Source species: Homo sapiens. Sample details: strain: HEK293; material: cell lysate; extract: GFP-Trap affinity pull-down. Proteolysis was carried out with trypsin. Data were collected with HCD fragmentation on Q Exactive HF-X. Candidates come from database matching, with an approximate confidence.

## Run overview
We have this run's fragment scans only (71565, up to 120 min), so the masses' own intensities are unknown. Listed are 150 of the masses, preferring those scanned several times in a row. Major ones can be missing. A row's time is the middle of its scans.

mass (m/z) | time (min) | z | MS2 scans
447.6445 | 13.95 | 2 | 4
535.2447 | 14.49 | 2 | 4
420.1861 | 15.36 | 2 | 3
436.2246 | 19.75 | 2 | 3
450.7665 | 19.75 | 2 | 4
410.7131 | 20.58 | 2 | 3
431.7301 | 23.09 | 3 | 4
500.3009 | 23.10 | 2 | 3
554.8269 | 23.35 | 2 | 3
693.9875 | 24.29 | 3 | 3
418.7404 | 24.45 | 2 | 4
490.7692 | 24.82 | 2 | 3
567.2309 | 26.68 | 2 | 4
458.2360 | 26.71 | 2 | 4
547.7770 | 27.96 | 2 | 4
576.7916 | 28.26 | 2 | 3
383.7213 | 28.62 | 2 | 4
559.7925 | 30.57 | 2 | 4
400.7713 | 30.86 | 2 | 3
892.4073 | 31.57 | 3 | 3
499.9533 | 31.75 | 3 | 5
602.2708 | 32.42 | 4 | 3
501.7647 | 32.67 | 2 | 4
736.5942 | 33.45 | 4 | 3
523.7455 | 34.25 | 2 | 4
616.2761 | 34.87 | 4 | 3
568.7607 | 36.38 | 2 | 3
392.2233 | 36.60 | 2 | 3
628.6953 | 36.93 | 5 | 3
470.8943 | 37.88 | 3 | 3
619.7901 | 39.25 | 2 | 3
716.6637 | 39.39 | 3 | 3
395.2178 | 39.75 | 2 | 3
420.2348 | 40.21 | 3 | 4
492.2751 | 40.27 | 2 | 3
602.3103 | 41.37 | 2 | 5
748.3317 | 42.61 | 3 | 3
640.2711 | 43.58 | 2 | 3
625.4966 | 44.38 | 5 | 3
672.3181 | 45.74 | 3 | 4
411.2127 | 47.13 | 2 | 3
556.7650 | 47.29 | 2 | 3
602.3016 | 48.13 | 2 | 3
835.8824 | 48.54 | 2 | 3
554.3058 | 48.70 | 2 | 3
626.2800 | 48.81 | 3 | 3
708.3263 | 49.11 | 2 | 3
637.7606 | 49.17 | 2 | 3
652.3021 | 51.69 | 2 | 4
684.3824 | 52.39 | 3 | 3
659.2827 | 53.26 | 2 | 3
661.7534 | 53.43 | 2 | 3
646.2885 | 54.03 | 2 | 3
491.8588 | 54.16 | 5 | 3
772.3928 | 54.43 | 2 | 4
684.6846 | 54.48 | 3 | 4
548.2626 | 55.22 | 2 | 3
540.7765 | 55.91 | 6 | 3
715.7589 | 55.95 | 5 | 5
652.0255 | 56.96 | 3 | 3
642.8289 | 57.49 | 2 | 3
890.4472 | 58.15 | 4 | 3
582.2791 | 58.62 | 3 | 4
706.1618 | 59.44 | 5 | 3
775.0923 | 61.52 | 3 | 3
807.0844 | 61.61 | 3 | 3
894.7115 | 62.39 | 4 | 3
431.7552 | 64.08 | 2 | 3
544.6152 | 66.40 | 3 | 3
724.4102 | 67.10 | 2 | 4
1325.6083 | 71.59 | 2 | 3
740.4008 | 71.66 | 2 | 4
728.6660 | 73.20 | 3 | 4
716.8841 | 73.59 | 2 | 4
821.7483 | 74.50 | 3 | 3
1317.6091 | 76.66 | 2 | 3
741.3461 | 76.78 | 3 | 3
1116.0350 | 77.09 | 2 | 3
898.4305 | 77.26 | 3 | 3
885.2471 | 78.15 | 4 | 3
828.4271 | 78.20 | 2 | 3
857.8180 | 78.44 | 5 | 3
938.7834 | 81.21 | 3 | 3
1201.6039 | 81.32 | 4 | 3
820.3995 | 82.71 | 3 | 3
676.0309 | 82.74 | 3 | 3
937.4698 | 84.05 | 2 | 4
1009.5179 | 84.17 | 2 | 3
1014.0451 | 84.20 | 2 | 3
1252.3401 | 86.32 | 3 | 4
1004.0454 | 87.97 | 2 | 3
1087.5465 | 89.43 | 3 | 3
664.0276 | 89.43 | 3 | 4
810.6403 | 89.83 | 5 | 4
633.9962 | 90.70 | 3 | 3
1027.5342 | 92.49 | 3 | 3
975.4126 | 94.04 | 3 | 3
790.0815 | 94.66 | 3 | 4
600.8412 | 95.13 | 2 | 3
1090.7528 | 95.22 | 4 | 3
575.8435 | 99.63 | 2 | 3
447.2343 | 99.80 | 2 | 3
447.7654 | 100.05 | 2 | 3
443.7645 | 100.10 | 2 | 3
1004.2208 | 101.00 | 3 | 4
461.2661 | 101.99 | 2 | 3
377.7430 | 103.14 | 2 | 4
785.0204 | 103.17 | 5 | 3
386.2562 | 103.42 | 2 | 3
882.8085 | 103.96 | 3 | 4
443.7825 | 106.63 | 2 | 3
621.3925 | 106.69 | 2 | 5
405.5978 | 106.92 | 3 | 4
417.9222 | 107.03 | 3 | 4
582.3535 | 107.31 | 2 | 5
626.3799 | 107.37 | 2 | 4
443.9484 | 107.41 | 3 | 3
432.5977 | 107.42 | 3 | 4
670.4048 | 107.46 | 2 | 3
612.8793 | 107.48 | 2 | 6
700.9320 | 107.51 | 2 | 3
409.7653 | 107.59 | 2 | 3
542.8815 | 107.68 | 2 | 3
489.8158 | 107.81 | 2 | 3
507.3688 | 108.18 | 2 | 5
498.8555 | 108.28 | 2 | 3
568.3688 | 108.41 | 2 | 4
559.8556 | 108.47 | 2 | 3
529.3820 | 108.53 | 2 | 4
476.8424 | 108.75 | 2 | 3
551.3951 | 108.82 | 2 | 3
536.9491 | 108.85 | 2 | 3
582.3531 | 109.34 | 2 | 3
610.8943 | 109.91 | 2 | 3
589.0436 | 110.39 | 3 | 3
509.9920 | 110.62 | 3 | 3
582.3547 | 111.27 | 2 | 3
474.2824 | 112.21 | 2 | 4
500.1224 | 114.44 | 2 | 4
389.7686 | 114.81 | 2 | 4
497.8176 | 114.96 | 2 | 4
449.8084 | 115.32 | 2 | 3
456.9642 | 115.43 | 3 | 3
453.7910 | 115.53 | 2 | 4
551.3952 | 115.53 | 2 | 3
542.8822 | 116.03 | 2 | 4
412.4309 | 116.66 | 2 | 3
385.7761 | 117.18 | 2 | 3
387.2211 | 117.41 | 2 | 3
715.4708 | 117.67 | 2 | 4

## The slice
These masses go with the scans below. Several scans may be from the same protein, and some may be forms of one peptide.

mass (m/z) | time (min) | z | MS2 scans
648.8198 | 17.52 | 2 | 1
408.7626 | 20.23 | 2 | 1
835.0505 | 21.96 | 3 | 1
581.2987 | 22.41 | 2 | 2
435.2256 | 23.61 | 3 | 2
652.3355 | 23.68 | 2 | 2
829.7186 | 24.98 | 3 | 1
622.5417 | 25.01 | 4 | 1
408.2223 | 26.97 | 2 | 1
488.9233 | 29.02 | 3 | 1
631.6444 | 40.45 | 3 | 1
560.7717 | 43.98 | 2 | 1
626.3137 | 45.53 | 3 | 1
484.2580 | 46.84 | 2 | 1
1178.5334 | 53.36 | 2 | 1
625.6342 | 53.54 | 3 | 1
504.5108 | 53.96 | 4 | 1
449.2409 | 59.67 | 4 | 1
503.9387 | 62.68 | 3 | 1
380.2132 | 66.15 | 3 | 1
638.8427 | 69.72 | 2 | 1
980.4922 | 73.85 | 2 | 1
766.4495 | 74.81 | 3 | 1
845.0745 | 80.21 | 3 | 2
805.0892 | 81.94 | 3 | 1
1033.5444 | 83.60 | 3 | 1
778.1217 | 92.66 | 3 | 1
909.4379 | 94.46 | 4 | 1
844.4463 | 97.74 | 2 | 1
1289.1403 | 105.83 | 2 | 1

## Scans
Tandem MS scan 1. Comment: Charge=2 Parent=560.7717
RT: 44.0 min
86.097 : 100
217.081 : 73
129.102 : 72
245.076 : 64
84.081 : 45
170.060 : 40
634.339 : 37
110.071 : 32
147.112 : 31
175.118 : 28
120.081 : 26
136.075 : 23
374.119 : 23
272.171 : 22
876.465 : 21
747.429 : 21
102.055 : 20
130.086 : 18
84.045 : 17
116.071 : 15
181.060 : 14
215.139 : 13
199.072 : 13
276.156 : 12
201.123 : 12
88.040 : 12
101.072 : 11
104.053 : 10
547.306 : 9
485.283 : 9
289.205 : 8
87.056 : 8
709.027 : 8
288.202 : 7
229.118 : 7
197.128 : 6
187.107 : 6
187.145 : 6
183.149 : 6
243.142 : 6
Fragment assignments:
147.112  y1
276.156  y2
547.306  y5
634.339  y6
747.429  y7
876.465  y8
245.076  b2
374.119  b3
129.102  y1-H2O
130.086  y1-NH3
88.040  a1
217.081  a2
201.123  int. LS
84.045  immonium E-H2O
84.081  immonium K-NH3
86.097  immonium L/I
102.055  immonium E
Assignment: DEELSSALEK
Estimated probability: 0.99

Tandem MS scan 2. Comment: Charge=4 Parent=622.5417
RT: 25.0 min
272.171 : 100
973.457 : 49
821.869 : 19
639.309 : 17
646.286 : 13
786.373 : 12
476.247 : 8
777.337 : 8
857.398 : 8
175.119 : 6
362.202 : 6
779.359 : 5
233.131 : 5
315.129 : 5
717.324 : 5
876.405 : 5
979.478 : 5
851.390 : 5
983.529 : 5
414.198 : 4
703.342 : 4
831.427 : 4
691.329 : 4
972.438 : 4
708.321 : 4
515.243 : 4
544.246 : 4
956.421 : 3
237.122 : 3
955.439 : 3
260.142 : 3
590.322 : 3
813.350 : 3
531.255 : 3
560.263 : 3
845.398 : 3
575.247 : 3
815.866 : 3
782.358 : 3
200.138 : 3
Fragment assignments:
362.202  y3
476.247  y4
639.309  y5
786.373  y6
972.438  y8
821.869  y14^2+
782.358  y20^3+
531.255  b5
646.286  b6
717.324  b7
815.866  b15^2+
544.246  b15^3+
851.390  b16^2+
813.350  y14-NH3^2+
315.129  b6-NH3^2+
Assignment: AAMKEDAKPSKDNEDAFYNSQK
Estimated probability: 0.99

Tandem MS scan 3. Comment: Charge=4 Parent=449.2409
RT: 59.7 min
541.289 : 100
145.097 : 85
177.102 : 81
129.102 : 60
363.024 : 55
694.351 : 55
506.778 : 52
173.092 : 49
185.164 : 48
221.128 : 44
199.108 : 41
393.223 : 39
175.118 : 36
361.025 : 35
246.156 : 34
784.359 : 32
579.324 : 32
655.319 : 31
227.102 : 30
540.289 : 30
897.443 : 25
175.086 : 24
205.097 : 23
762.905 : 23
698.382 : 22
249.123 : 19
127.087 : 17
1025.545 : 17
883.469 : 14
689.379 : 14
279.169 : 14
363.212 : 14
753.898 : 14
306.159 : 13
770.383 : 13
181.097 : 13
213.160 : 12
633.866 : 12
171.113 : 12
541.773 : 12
Fragment assignments:
175.118  y1
246.156  y2
393.223  y3
540.289  y4
655.319  y5
784.359  y6
897.443  y7
1025.545  y8
633.866  y10^2+
698.382  y11^2+
762.905  y12^2+
541.289  y13^3+
173.092  b2
689.379  y11-H2O^2+
753.898  y12-H2O^2+
145.097  a2
171.113  int. TP-CO
181.097  int. TP-H2O
199.108  int. TP
227.102  int. PE
Assignment: ATPEEKLKLEDFFAR
Estimated probability: 0.99

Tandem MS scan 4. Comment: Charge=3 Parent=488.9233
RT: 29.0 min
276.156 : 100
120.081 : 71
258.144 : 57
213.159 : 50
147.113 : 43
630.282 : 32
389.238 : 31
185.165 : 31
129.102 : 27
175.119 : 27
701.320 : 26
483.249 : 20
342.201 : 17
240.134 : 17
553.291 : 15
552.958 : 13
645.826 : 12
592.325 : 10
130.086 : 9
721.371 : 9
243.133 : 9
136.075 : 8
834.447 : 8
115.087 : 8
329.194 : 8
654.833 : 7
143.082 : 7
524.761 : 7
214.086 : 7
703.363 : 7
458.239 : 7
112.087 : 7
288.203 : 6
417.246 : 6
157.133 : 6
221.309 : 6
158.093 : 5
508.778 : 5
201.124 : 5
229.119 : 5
Fragment assignments:
175.119  y1
417.246  y3
508.778  y8^2+
654.833  y10^2+
524.761  b8^2+
645.826  b10^2+
158.093  y1-NH3
458.239  b7-H2O^2+
483.249  precursor-NH3^3+
112.087  immonium R-NH3
136.075  immonium Y
Assignment: RYESQLRDLER
Estimated probability: 0.90

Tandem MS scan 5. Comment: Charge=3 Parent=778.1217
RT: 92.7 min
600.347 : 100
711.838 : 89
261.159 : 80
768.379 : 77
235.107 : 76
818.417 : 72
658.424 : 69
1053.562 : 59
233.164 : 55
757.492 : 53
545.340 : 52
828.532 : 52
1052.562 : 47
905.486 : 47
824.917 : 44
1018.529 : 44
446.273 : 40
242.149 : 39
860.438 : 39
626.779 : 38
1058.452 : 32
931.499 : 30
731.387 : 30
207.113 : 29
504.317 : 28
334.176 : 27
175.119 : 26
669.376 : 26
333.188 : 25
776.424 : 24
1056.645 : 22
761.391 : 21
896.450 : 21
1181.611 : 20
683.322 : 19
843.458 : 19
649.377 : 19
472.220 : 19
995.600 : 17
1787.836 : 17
Fragment assignments:
843.458  y7
669.376  y13^2+
995.600  b9
931.499  y18-NH3^2+
Assignment: VLLKDALLEPGAGVLSIYYLGK
Estimated probability: 0.60
Probable co-eluting peptide: SFVPNM[Oxidation]IGGASQADLAVLVISAR, 3+, precursor 778.08. Ions: y1 175.119, b2 235.107, y3 333.188, b3 334.176, y4 446.273, y5 545.340, y6 658.424, y7 757.492, y8 828.532, y10 1056.645

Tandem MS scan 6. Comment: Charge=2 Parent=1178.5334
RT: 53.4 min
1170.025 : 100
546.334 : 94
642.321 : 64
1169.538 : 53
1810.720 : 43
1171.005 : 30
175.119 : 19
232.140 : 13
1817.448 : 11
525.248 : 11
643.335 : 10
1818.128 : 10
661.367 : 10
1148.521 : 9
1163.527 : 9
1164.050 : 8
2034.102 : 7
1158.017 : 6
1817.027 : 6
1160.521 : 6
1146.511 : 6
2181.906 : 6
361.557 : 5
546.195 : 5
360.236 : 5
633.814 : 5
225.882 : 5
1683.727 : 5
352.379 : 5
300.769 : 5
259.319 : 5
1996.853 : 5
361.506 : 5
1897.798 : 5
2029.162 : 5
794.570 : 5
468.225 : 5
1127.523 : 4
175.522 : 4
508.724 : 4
Fragment assignments: nothing assigned
Assignment: unknown

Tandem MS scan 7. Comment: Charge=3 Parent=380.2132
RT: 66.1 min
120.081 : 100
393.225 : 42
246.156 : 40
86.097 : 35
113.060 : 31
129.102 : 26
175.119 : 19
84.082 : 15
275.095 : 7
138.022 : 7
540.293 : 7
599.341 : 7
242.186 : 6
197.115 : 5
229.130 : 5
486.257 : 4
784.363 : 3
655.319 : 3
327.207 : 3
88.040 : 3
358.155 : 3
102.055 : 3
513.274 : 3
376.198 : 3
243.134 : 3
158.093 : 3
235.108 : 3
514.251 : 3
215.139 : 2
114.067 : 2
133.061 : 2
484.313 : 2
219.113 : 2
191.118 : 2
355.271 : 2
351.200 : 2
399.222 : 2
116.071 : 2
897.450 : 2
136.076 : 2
Relative to scan 3, the neutral mass is about 655.32 Da lighter. Recurring here: scan 3's y1, y2, y3, y4, y5, y6 and y7.
Fragment assignments:
175.119  y1
246.156  y2
393.225  y3
197.115  y3^2+
540.293  y4
655.319  y5
784.363  y6
897.450  y7
513.274  y8^2+
242.186  b2
355.271  b3
484.313  b4
599.341  b5
158.093  y1-NH3
229.130  y2-NH3
376.198  y3-NH3
191.118  int. FA-CO
215.139  int. LE-CO
219.113  int. FA
243.134  int. LE
486.257  int. KLED
84.082  immonium K-NH3
86.097  immonium L/I
88.040  immonium D
102.055  immonium E
120.081  immonium F
Assignment: LKLEDFFAR
Estimated probability: 0.99

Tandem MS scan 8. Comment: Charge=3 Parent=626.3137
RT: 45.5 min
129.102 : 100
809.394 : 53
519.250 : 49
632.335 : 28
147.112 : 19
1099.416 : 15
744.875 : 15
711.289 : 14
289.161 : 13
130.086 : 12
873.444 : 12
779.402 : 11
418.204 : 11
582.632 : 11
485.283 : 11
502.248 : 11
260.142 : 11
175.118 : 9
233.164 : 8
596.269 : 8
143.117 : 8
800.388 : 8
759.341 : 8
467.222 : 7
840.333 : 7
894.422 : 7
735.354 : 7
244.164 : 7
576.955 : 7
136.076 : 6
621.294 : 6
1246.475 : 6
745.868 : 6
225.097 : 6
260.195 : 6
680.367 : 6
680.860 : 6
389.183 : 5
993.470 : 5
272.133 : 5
Fragment assignments:
147.112  y1
260.195  y2
744.875  y13^2+
809.394  y14^2+
873.444  y15^2+
582.632  y15^3+
260.142  b2
389.183  b3
129.102  y1-H2O
130.086  y1-NH3
800.388  y14-H2O^2+
Assignment: MKEEMDRAQAELNALK
Estimated probability: 0.90
Probable co-eluting peptide: HSLEEDEGSDFITENR, 3+, precursor 626.61. Ions: y1 175.118, b2 225.097, y2 289.161, y3 418.204, b4 467.222, y4 519.250, b5 596.269, y5 632.335, b6 711.289, y6 779.402, b7 840.333, b10 1099.416, b11 1246.475

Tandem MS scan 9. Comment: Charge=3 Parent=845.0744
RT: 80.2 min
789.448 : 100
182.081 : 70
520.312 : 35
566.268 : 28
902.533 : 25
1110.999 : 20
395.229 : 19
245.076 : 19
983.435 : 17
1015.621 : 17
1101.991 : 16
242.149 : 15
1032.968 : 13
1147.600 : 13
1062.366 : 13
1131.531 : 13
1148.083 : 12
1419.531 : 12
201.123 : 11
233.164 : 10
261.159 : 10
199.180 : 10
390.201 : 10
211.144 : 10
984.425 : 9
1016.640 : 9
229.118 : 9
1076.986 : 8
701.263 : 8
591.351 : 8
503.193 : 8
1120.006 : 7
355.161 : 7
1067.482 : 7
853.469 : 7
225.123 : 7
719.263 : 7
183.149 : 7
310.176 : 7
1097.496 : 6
Fragment assignments:
310.176  y2
520.312  y4
591.351  y5
789.448  y7
395.229  y7^2+
902.533  y8
1015.621  y9
503.193  b4
719.263  b6
1062.366  b9
1419.531  b12
701.263  b6-H2O
183.149  int. IP-CO
201.123  int. DI-CO
211.144  int. IP
229.118  int. DI
245.076  int. DE
Assignment: MENQSENNDIDEVIIPTAPLYK
Estimated probability: 0.90

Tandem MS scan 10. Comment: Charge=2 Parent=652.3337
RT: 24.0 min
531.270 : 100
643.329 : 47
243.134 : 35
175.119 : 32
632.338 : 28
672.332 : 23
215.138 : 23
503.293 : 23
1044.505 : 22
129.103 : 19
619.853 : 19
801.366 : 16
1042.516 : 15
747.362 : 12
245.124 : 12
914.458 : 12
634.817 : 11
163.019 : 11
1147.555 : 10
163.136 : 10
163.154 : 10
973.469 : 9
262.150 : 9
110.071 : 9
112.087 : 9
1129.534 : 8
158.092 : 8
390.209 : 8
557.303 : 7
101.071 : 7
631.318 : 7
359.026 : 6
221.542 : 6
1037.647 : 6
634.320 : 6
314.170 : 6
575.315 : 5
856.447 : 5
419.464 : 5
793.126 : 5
Fragment assignments:
175.119  y1
262.150  y2
390.209  y3
503.293  y4
632.338  y5
747.362  y6
531.270  y9^2+
243.134  b2
314.170  b3
557.303  b5
672.332  b6
801.366  b7
914.458  b8
1042.516  b9
158.092  y1-NH3
245.124  y2-NH3
973.469  y8-NH3
1044.505  y9-NH3
215.138  a2
643.329  precursor-H2O^2+
101.071  immonium Q
112.087  immonium R-NH3
Assignment: LEASRDELQSR
Estimated probability: 0.99

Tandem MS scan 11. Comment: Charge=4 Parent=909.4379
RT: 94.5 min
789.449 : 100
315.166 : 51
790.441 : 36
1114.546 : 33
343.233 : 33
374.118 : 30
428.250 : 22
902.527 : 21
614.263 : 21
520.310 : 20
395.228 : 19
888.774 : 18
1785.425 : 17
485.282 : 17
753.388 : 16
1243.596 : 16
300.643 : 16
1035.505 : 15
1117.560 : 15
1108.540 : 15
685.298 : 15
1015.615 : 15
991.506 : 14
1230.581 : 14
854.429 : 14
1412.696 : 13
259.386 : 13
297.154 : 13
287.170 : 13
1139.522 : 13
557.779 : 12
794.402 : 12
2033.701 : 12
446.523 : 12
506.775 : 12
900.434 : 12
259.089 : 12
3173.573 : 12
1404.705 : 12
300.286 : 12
Compared with scan 9, this peptide measures about 1101.52 Da heavier. The peaks in common include scan 9's y4, y7, y7^2+, y8 and y9.
Fragment assignments:
520.310  y4
789.449  y7
395.228  y7^2+
902.527  y8
1015.615  y9
374.118  b3
Assignment: DEELSSALEKMENQSENNDIDEVIIPTAPLYK
Estimated probability: 0.60

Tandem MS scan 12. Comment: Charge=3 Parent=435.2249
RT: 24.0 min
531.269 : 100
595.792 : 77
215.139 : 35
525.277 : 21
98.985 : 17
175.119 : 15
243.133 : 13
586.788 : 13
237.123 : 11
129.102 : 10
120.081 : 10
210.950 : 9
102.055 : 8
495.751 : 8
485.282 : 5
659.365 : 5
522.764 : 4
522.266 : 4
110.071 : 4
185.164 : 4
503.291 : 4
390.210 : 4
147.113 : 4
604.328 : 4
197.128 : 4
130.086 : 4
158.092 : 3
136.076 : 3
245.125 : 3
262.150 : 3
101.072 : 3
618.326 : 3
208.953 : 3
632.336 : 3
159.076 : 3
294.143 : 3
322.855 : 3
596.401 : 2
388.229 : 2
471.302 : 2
The same neutral mass as scan 10, at another charge and at about the same time. The peaks in common include scan 10's b2, y1, y2, y3, y4, y5 and y9^2+.
Fragment assignments:
175.119  y1
262.150  y2
390.210  y3
503.291  y4
632.336  y5
495.751  y8^2+
531.269  y9^2+
595.792  y10^2+
243.133  b2
158.092  y1-NH3
245.125  y2-NH3
485.282  y4-H2O
522.266  y9-H2O^2+
586.788  y10-H2O^2+
215.139  a2
159.076  int. AS
101.072  immonium Q
102.055  immonium E
522.764  y9-H2O^2+ iso1
Assignment: LEASRDELQSR
Estimated probability: 0.99

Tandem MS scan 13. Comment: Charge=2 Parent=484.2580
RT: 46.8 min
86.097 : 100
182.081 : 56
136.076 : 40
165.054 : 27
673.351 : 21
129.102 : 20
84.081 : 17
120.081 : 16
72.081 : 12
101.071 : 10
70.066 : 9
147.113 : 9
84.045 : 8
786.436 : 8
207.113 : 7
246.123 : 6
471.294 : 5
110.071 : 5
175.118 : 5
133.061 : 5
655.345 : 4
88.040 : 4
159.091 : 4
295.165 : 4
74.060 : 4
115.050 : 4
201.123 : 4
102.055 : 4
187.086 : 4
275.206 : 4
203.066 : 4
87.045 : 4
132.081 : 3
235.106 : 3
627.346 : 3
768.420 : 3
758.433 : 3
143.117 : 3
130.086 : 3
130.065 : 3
Fragment assignments:
182.081  y1
295.165  y2
471.294  b5
673.351  b7
786.436  b8
655.345  b7-H2O
768.420  b8-H2O
201.123  int. LS
203.066  int. SD
74.060  immonium T
84.081  immonium K-NH3
86.097  immonium L/I
88.040  immonium D
136.076  immonium Y
Assignment: KTAGLSDLY
Estimated probability: 0.90

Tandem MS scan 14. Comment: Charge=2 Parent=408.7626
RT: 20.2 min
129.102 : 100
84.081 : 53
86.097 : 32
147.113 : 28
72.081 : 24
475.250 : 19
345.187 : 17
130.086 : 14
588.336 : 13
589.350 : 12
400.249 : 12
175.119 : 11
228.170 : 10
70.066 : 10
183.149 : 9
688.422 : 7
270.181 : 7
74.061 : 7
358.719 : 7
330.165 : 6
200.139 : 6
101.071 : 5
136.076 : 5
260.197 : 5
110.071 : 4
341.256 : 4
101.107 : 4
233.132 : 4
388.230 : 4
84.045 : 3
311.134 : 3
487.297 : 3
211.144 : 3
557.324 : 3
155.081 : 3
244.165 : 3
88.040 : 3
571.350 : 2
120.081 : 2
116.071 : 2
Fragment assignments:
147.113  y1
260.197  y2
589.350  y5
688.422  y6
228.170  b2
557.324  b5
129.102  y1-H2O
130.086  y1-NH3
341.256  y3-H2O
571.350  y5-H2O
211.144  b2-NH3
101.107  a1
400.249  precursor-NH3^2+
330.165  int. VTE
72.081  immonium V
74.061  immonium T
84.045  immonium E-H2O
84.081  immonium K-NH3
86.097  immonium L/I
Assignment: KVTEVIK
Estimated probability: 0.95

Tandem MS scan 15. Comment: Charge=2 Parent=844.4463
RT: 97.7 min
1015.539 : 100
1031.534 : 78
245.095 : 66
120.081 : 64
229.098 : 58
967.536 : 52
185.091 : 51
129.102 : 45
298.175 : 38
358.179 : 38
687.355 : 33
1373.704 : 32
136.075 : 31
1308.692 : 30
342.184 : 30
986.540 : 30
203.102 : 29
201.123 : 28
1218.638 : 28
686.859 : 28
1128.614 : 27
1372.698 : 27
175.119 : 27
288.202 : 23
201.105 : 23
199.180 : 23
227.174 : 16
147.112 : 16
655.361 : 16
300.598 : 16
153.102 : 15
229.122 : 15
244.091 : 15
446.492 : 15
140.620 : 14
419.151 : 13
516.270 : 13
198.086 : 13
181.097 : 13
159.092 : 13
Fragment assignments:
175.119  y1
288.202  y2
1015.539  y8
1128.614  y9
1372.698  y11
686.859  y11^2+
203.102  b2
185.091  b2-H2O
298.175  b3-H2O
358.179  int. LPM[Oxidation]
159.092  immonium W
687.355  y11^2+ iso1
1373.704  y11 iso1
Assignment: TTLPM[Oxidation]LPWLMAEIR
Estimated probability: 0.65
Close rivals: TTLPMLPWLM[Oxidation]AEIR, 0.25
Positional isomers that this scan does not fully resolve.

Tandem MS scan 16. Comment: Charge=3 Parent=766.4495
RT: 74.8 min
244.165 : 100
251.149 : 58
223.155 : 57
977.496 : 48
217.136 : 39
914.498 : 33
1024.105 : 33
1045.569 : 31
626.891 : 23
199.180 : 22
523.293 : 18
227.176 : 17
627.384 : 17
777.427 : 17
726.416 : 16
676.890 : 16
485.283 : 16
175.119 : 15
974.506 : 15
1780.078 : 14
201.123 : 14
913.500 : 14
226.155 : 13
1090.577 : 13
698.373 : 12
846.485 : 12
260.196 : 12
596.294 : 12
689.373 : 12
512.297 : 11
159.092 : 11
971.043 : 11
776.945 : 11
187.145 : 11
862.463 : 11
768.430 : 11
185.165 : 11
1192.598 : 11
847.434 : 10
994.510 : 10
Fragment assignments:
244.165  y2
626.891  y11^2+
1024.105  y18^2+
251.149  b2
1045.569  b9
523.293  b9^2+
676.890  b12^2+
726.416  b13^2+
776.945  b14^2+
914.498  b16^2+
971.043  b17^2+
226.155  y2-H2O
689.373  b6-NH3
768.430  b14-NH3^2+
223.155  a2
199.180  int. LI-CO
201.123  int. VT
227.176  int. LI
Assignment: HITTPREPLPPIVTFQLIPK
Estimated probability: 0.90

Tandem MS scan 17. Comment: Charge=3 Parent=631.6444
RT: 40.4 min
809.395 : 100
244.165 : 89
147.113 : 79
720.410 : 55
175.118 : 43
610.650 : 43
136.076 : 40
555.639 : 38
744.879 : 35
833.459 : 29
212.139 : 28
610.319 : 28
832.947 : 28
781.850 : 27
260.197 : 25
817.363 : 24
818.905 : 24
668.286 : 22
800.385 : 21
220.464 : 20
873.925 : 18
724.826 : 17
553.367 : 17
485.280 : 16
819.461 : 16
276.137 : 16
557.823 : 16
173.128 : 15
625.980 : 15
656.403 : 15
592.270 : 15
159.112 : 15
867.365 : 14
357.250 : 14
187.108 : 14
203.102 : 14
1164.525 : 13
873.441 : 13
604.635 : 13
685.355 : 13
Against scan 8, the neutral mass is about 15.99 Da heavier. Recurring here: scan 8's y1, y2, y13^2+, y14^2+ and y15^2+. Shifted by that mass: scan 8's b2 to 276.137.
Fragment assignments:
147.113  y1
260.197  y2
744.879  y13^2+
809.395  y14^2+
873.441  y15^2+
276.137  b2
668.286  b11^2+
724.826  b12^2+
781.850  b13^2+
817.363  b14^2+
800.385  y14-H2O^2+
212.139  b2-CH4SO
Assignment: M[Oxidation]KEEMDRAQAELNALK
Estimated probability: 0.99

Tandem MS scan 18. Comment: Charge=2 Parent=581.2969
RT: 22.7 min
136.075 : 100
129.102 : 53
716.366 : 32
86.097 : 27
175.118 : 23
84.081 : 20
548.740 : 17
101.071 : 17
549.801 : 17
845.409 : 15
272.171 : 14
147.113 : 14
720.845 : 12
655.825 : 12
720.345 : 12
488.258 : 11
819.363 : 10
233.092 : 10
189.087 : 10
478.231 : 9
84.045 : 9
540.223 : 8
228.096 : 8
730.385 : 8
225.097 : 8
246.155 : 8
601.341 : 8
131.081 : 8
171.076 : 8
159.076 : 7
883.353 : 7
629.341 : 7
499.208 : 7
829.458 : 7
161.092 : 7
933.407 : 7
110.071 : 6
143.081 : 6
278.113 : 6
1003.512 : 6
Fragment assignments:
175.118  y1
272.171  y2
629.341  y5
716.366  y6
829.458  y7
1003.512  y9
159.076  b2
228.096  b3-H2O
131.081  a2
84.045  immonium Q-NH3
86.097  immonium L/I
101.071  immonium Q
Assignment: GTSSLSQQTPR
Estimated probability: 0.99

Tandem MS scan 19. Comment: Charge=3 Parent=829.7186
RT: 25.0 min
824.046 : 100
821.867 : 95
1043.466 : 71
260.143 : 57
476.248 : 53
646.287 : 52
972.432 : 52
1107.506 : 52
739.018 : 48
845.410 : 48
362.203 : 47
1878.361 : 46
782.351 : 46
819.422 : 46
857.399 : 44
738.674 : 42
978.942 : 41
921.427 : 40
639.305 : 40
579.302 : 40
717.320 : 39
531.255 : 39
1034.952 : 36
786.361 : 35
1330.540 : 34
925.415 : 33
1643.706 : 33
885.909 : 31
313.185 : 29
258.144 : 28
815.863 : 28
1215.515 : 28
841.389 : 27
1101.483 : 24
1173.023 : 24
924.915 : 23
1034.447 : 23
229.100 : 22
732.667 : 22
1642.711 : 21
The same neutral mass as scan 2, in a different charge state and at about the same time. Recurring here: that scan's b15^2+, y3, y4, y5, y6, y8, y14^2+ and y20^3+.
Fragment assignments:
362.203  y3
476.248  y4
639.305  y5
786.361  y6
857.399  y7
972.432  y8
1101.483  y9
1215.515  y10
1330.540  y11
1642.711  y14
821.867  y14^2+
885.909  y15^2+
921.427  y16^2+
978.942  y17^2+
1043.466  y18^2+
1107.506  y19^2+
738.674  y19^3+
1173.023  y20^2+
782.351  y20^3+
531.255  b5
646.287  b6
717.320  b7
845.410  b8
579.302  b11^2+
815.863  b15^2+
924.915  b17^2+
258.144  y2-NH3
1034.447  y18-H2O^2+
1034.952  y18-NH3^2+
824.046  precursor-NH3^3+
313.185  int. KPS
925.415  b17^2+ iso1
1643.706  y14 iso1
Assignment: AAMKEDAKPSKDNEDAFYNSQK
Estimated probability: 0.99

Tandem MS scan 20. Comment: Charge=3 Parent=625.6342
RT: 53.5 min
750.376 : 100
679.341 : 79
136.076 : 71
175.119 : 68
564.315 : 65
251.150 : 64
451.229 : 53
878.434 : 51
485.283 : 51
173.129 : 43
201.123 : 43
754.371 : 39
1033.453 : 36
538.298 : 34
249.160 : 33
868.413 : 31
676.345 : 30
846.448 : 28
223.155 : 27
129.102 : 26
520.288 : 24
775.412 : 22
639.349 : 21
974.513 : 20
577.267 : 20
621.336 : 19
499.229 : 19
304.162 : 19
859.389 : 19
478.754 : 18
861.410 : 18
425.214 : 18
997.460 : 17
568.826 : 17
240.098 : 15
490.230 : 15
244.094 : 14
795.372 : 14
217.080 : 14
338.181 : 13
Fragment assignments:
175.119  y1
304.162  y2
451.229  y3
564.315  y4
679.341  y5
750.376  y6
878.434  y7
251.150  b2
338.181  b3
425.214  b4
538.298  b5
639.349  b6
754.371  b7
868.413  b8
997.460  b9
499.229  b9^2+
861.410  y7-NH3
520.288  b5-H2O
621.336  b6-H2O
490.230  b9-H2O^2+
223.155  a2
173.129  int. LS-CO
201.123  int. LS
217.080  int. TD
244.094  int. NE
Assignment: HLSSLTDNEQADIFER
Estimated probability: 0.99

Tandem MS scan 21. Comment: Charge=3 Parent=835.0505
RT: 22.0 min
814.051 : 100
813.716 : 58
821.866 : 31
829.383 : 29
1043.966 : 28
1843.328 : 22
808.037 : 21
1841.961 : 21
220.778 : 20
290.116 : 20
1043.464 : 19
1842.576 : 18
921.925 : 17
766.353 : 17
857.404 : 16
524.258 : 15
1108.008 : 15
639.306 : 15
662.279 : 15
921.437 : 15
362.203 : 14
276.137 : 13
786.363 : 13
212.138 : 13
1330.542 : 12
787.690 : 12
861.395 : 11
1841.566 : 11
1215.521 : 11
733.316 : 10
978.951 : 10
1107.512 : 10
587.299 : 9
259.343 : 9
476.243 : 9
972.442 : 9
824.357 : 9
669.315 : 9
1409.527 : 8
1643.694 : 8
Relative to scan 2, the neutral mass is about 15.99 Da heavier. Shared peaks include that scan's y3, y4, y5, y6, y8 and y14^2+. Shifted by that mass, divided by the ion's charge: scan 2's b6 to 662.279, b7 to 733.316, y20^3+ to 787.690.
Fragment assignments:
362.203  y3
476.243  y4
639.306  y5
786.363  y6
857.404  y7
972.442  y8
1215.521  y10
1330.542  y11
821.866  y14^2+
921.437  y16^2+
978.951  y17^2+
1043.464  y18^2+
1107.512  y19^2+
787.690  y20^3+
290.116  b3
662.279  b6
733.316  b7
587.299  b11^2+
766.353  b14^2+
669.315  b7-CH4SO
813.716  precursor-CH4SO^3+
829.383  precursor-NH3^3+
814.051  precursor-CH4SO^3+ iso1
1043.966  y18^2+ iso1
1108.008  y19^2+ iso1
Assignment: AAM[Oxidation]KEDAKPSKDNEDAFYNSQK
Estimated probability: 0.99

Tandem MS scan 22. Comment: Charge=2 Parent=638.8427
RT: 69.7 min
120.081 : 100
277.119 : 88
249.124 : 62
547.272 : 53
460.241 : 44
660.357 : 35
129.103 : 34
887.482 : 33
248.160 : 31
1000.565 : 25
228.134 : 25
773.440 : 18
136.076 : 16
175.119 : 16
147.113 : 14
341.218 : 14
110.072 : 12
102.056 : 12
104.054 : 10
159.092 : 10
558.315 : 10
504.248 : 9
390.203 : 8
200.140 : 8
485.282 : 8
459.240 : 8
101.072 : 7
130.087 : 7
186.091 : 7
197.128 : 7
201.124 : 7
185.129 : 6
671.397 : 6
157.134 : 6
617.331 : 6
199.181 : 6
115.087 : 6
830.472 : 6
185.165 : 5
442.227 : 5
Fragment assignments:
147.113  y1
248.160  y2
460.241  y4
547.272  y5
660.357  y6
773.440  y7
887.482  y8
1000.565  y9
277.119  b2
390.203  b3
504.248  b4
617.331  b5
129.103  y1-H2O
130.087  y1-NH3
442.227  y4-H2O
249.124  a2
200.140  int. IN-CO
201.124  int. IS
228.134  int. IN
341.218  int. INL
102.056  immonium E
120.081  immonium F
Assignment: FEINLISPDTK
Estimated probability: 0.99

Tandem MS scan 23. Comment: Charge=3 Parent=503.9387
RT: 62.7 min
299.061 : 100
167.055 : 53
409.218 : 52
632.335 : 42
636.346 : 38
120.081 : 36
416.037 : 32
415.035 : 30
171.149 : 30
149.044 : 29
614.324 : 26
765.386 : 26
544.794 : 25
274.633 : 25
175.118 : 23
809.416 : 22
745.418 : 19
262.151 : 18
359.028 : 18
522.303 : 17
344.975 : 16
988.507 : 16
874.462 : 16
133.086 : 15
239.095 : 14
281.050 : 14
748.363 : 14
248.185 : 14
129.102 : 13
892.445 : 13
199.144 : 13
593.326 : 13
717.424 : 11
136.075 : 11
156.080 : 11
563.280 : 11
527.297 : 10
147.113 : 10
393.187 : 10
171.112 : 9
Fragment assignments:
175.118  y1
262.151  y2
409.218  y3
522.303  y4
636.346  y5
765.386  y6
632.335  b6
745.418  b7
874.462  b8
988.507  b9
748.363  y6-NH3
527.297  b5-H2O
614.324  b6-H2O
717.424  a7
120.081  immonium F
Assignment: RSLTSSLENIFSR
Estimated probability: 0.99

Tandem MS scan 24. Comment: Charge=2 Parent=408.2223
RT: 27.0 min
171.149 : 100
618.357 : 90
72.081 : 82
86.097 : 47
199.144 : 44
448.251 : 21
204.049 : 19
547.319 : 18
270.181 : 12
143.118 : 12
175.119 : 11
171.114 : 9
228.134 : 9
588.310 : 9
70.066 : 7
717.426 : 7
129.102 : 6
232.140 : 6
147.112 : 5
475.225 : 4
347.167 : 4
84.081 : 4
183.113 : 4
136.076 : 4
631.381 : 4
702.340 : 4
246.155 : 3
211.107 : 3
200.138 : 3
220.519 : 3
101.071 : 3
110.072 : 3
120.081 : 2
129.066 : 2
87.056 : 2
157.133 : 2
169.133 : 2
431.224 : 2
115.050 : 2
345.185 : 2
Fragment assignments:
175.119  y1
232.140  y2
347.167  y3
475.225  y4
588.310  y5
228.134  b2
211.107  b2-NH3
200.138  a2
86.097  immonium L/I
87.056  immonium N
101.071  immonium Q
Assignment: LNLQDGR
Estimated probability: 0.99

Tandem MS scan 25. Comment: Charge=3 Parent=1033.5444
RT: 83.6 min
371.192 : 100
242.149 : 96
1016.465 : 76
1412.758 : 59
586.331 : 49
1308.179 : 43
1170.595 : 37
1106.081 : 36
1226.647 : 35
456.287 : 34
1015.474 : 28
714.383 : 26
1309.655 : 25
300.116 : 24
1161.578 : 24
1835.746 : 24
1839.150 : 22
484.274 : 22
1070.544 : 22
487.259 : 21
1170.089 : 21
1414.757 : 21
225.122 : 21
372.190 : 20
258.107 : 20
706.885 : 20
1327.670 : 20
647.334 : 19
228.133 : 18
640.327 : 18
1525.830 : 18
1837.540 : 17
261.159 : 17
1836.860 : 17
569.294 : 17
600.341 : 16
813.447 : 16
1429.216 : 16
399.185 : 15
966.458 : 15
Fragment assignments:
1412.758  y12
706.885  y12^2+
1525.830  y13
1070.544  y18^2+
1106.081  y19^2+
1170.089  y20^2+
1226.647  y21^2+
1308.179  y22^2+
1429.216  y24^2+
242.149  b2
371.192  b3
484.274  b4
647.334  b5
456.287  y4-H2O
1161.578  y20-NH3^2+
225.122  b2-NH3
1327.670  b11-H2O
258.107  int. QE
1170.595  y20^2+ iso1
Assignment: LQEIYLQAEEQEVLPEELSNRLEVVK
Estimated probability: 0.90

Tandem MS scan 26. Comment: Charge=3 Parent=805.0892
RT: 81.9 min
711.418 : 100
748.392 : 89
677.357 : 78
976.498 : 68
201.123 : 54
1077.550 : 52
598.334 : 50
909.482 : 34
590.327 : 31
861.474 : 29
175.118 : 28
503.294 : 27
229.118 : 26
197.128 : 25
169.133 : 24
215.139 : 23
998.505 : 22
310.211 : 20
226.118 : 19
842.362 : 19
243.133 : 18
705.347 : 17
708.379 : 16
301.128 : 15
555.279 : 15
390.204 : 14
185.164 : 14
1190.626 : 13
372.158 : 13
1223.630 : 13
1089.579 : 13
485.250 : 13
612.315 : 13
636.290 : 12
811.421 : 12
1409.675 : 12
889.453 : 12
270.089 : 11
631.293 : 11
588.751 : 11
Fragment assignments:
175.118  y1
503.294  y5
590.327  y6
677.357  y7
748.392  y8
861.474  y9
976.498  y10
1077.550  y11
1190.626  y12
708.379  y15^2+
301.128  b2
485.250  b4
243.133  b4^2+
598.334  b5
711.418  b6
998.505  b9
1223.630  b12
612.315  b12^2+
197.128  int. LT-H2O
201.123  int. SL
215.139  int. LT
226.118  int. PGA
229.118  int. DL
555.279  int. PGALTD
Assignment: YHALLIPSCPGALTDLASSGSLAR
Estimated probability: 0.99

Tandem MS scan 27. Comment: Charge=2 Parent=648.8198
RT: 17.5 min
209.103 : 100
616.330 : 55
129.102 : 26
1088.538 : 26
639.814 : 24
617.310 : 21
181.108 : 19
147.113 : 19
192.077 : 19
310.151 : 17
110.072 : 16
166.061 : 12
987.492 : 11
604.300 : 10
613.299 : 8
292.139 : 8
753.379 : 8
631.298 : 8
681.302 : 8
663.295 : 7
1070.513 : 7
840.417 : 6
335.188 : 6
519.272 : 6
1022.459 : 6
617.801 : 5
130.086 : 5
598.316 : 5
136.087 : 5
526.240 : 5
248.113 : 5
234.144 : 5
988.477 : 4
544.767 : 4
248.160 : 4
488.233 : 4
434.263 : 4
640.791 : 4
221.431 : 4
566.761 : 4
Fragment assignments:
147.113  y1
248.160  y2
335.188  y3
519.272  y5
616.330  y6
753.379  y7
840.417  y8
987.492  y9
1088.538  y10
544.767  y10^2+
613.299  y11^2+
209.103  b2
310.151  b3
681.302  b6
129.102  y1-H2O
130.086  y1-NH3
598.316  y6-H2O
1070.513  y10-H2O
604.300  y11-H2O^2+
292.139  b3-H2O
526.240  b5-H2O
663.295  b6-H2O
566.761  b11-H2O^2+
181.108  a2
639.814  precursor-H2O^2+
110.072  immonium H
Assignment: AHTFSHPPSSTK
Estimated probability: 0.99

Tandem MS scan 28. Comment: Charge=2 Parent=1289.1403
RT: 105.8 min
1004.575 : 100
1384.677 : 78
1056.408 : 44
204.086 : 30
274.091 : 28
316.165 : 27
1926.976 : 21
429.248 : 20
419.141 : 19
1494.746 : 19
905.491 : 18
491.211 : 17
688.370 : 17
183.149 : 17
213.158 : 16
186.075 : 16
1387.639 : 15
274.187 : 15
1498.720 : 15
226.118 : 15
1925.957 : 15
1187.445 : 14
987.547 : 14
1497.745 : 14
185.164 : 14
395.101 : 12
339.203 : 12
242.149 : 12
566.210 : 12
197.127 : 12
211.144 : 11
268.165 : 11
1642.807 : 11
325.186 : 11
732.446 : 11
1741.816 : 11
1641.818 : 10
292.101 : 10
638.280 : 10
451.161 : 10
Fragment assignments: nothing assigned
Assignment: no reliable match

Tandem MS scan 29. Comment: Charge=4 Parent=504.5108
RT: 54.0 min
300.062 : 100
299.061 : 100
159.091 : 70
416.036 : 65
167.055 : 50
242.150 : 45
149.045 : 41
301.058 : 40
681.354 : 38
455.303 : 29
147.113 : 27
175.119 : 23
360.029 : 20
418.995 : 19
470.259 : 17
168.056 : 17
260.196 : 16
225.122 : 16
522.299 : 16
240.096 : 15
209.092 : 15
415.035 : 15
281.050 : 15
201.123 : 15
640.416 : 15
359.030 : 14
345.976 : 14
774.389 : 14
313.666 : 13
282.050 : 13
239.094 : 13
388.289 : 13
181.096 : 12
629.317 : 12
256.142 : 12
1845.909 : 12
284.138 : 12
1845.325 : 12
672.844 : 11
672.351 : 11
Fragment assignments:
147.113  y1
260.196  y2
388.289  y3
681.354  y11^2+
774.389  y12^2+
242.150  b2
672.351  y11-H2O^2+
672.844  y11-NH3^2+
225.122  b2-NH3
159.091  immonium W
Assignment: LQEPWSQEHTYLDKLK
Estimated probability: 0.90

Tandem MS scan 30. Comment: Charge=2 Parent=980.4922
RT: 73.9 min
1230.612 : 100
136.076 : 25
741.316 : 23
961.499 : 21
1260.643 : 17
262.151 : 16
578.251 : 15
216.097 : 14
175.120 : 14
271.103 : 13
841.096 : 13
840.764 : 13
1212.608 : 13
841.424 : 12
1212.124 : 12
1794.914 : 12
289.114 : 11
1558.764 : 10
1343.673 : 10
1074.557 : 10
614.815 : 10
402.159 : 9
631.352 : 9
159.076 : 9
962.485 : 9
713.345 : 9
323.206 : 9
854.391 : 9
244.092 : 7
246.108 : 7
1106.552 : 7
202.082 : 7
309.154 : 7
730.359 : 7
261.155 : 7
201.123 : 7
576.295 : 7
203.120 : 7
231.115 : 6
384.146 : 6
Fragment assignments:
175.120  y1
1230.612  y10
1343.673  y11
1558.764  y13
202.082  b2
289.114  b3
730.359  b7
1212.608  y10-H2O
271.103  b3-H2O
713.345  b7-NH3
Assignment: SNSISQIPSLEEMQQLR
Estimated probability: 0.90

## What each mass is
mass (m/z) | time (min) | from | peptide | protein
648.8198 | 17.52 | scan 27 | AHTFSHPPSSTK | TBC1D4
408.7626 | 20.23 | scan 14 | KVTEVIK | CXorf38
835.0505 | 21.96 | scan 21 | AAM[Oxidation]KEDAKPSKDNEDAFYNSQK | TBC1D4
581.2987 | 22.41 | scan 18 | GTSSLSQQTPR | TAB2
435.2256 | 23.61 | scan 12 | LEASRDELQSR | TBC1D4
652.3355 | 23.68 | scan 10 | LEASRDELQSR | TBC1D4
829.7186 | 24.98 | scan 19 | AAMKEDAKPSKDNEDAFYNSQK | TBC1D4
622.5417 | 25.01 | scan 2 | AAMKEDAKPSKDNEDAFYNSQK | TBC1D4
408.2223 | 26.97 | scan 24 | LNLQDGR | TBC1D4
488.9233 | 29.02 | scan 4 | RYESQLRDLER | PFDN6
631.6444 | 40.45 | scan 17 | M[Oxidation]KEEMDRAQAELNALK | TSG101
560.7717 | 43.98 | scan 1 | DEELSSALEK | TSG101
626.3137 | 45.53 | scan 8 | MKEEMDRAQAELNALK | TSG101
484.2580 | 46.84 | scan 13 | KTAGLSDLY | TSG101
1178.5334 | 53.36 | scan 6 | no label | -
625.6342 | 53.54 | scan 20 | HLSSLTDNEQADIFER | TBC1D4
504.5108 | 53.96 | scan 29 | LQEPWSQEHTYLDKLK | MPND
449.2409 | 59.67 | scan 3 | ATPEEKLKLEDFFAR | G6PD
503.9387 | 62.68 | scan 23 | RSLTSSLENIFSR | TBC1D4
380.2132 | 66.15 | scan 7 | LKLEDFFAR | G6PD
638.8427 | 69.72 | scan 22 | FEINLISPDTK | TBC1D4
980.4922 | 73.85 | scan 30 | SNSISQIPSLEEMQQLR | TAB2
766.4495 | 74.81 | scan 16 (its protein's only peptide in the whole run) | HITTPREPLPPIVTFQLIPK | NOTCH2 (rests on one peptide)
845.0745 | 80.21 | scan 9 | MENQSENNDIDEVIIPTAPLYK | TSG101
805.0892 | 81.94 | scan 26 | YHALLIPSCPGALTDLASSGSLAR | GATD1
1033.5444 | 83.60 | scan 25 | LQEIYLQAEEQEVLPEELSNRLEVVK | CXorf38
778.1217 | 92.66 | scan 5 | VLLKDALLEPGAGVLSIYYLGK (uncertain) | MPND, if the peptide is right
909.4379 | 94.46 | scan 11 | DEELSSALEKMENQSENNDIDEVIIPTAPLYK (uncertain) | TSG101, if the peptide is right
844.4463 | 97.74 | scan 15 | TTLPM[Oxidation]LPWLMAEIR (site uncertain) | TBC1D4
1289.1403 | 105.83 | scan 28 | no label | -

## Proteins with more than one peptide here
- Scans 1, 8, 9, 13 and 17: 4 peptides of Tumor susceptibility gene 101 protein (TSG101, Q99816). These scans cover residues 242-257, 295-326 and 382-390 of its 390 residues. Scan 11 may belong here too.
- Scans 2, 10, 12, 15, 19, 20, 21, 22, 23, 24 and 27: 8 peptides of TBC1 domain family member 4 (TBC1D4, O60343). These scans cover residues 50-63, 180-201, 364-374, 483-498, 565-577, 640-651, 654-660 and 863-873 of its 1298 residues.
- Scans 3 and 7: 2 peptides of Glucose-6-phosphate 1-dehydrogenase (G6PD, P11413). These scans cover residues 90-104 of its 515 residues.
- Scans 14 and 25: 2 peptides of Uncharacterized protein CXorf38 (CXorf38, Q8TB03). These scans cover residues 154-160 and 251-276 of its 319 residues.
- Scans 18 and 30: 2 peptides of TGF-beta-activated kinase 1 and MAP3K7-binding protein 2 (TAB2, Q9NYJ8). These scans cover residues 163-173 and 580-596 of its 693 residues.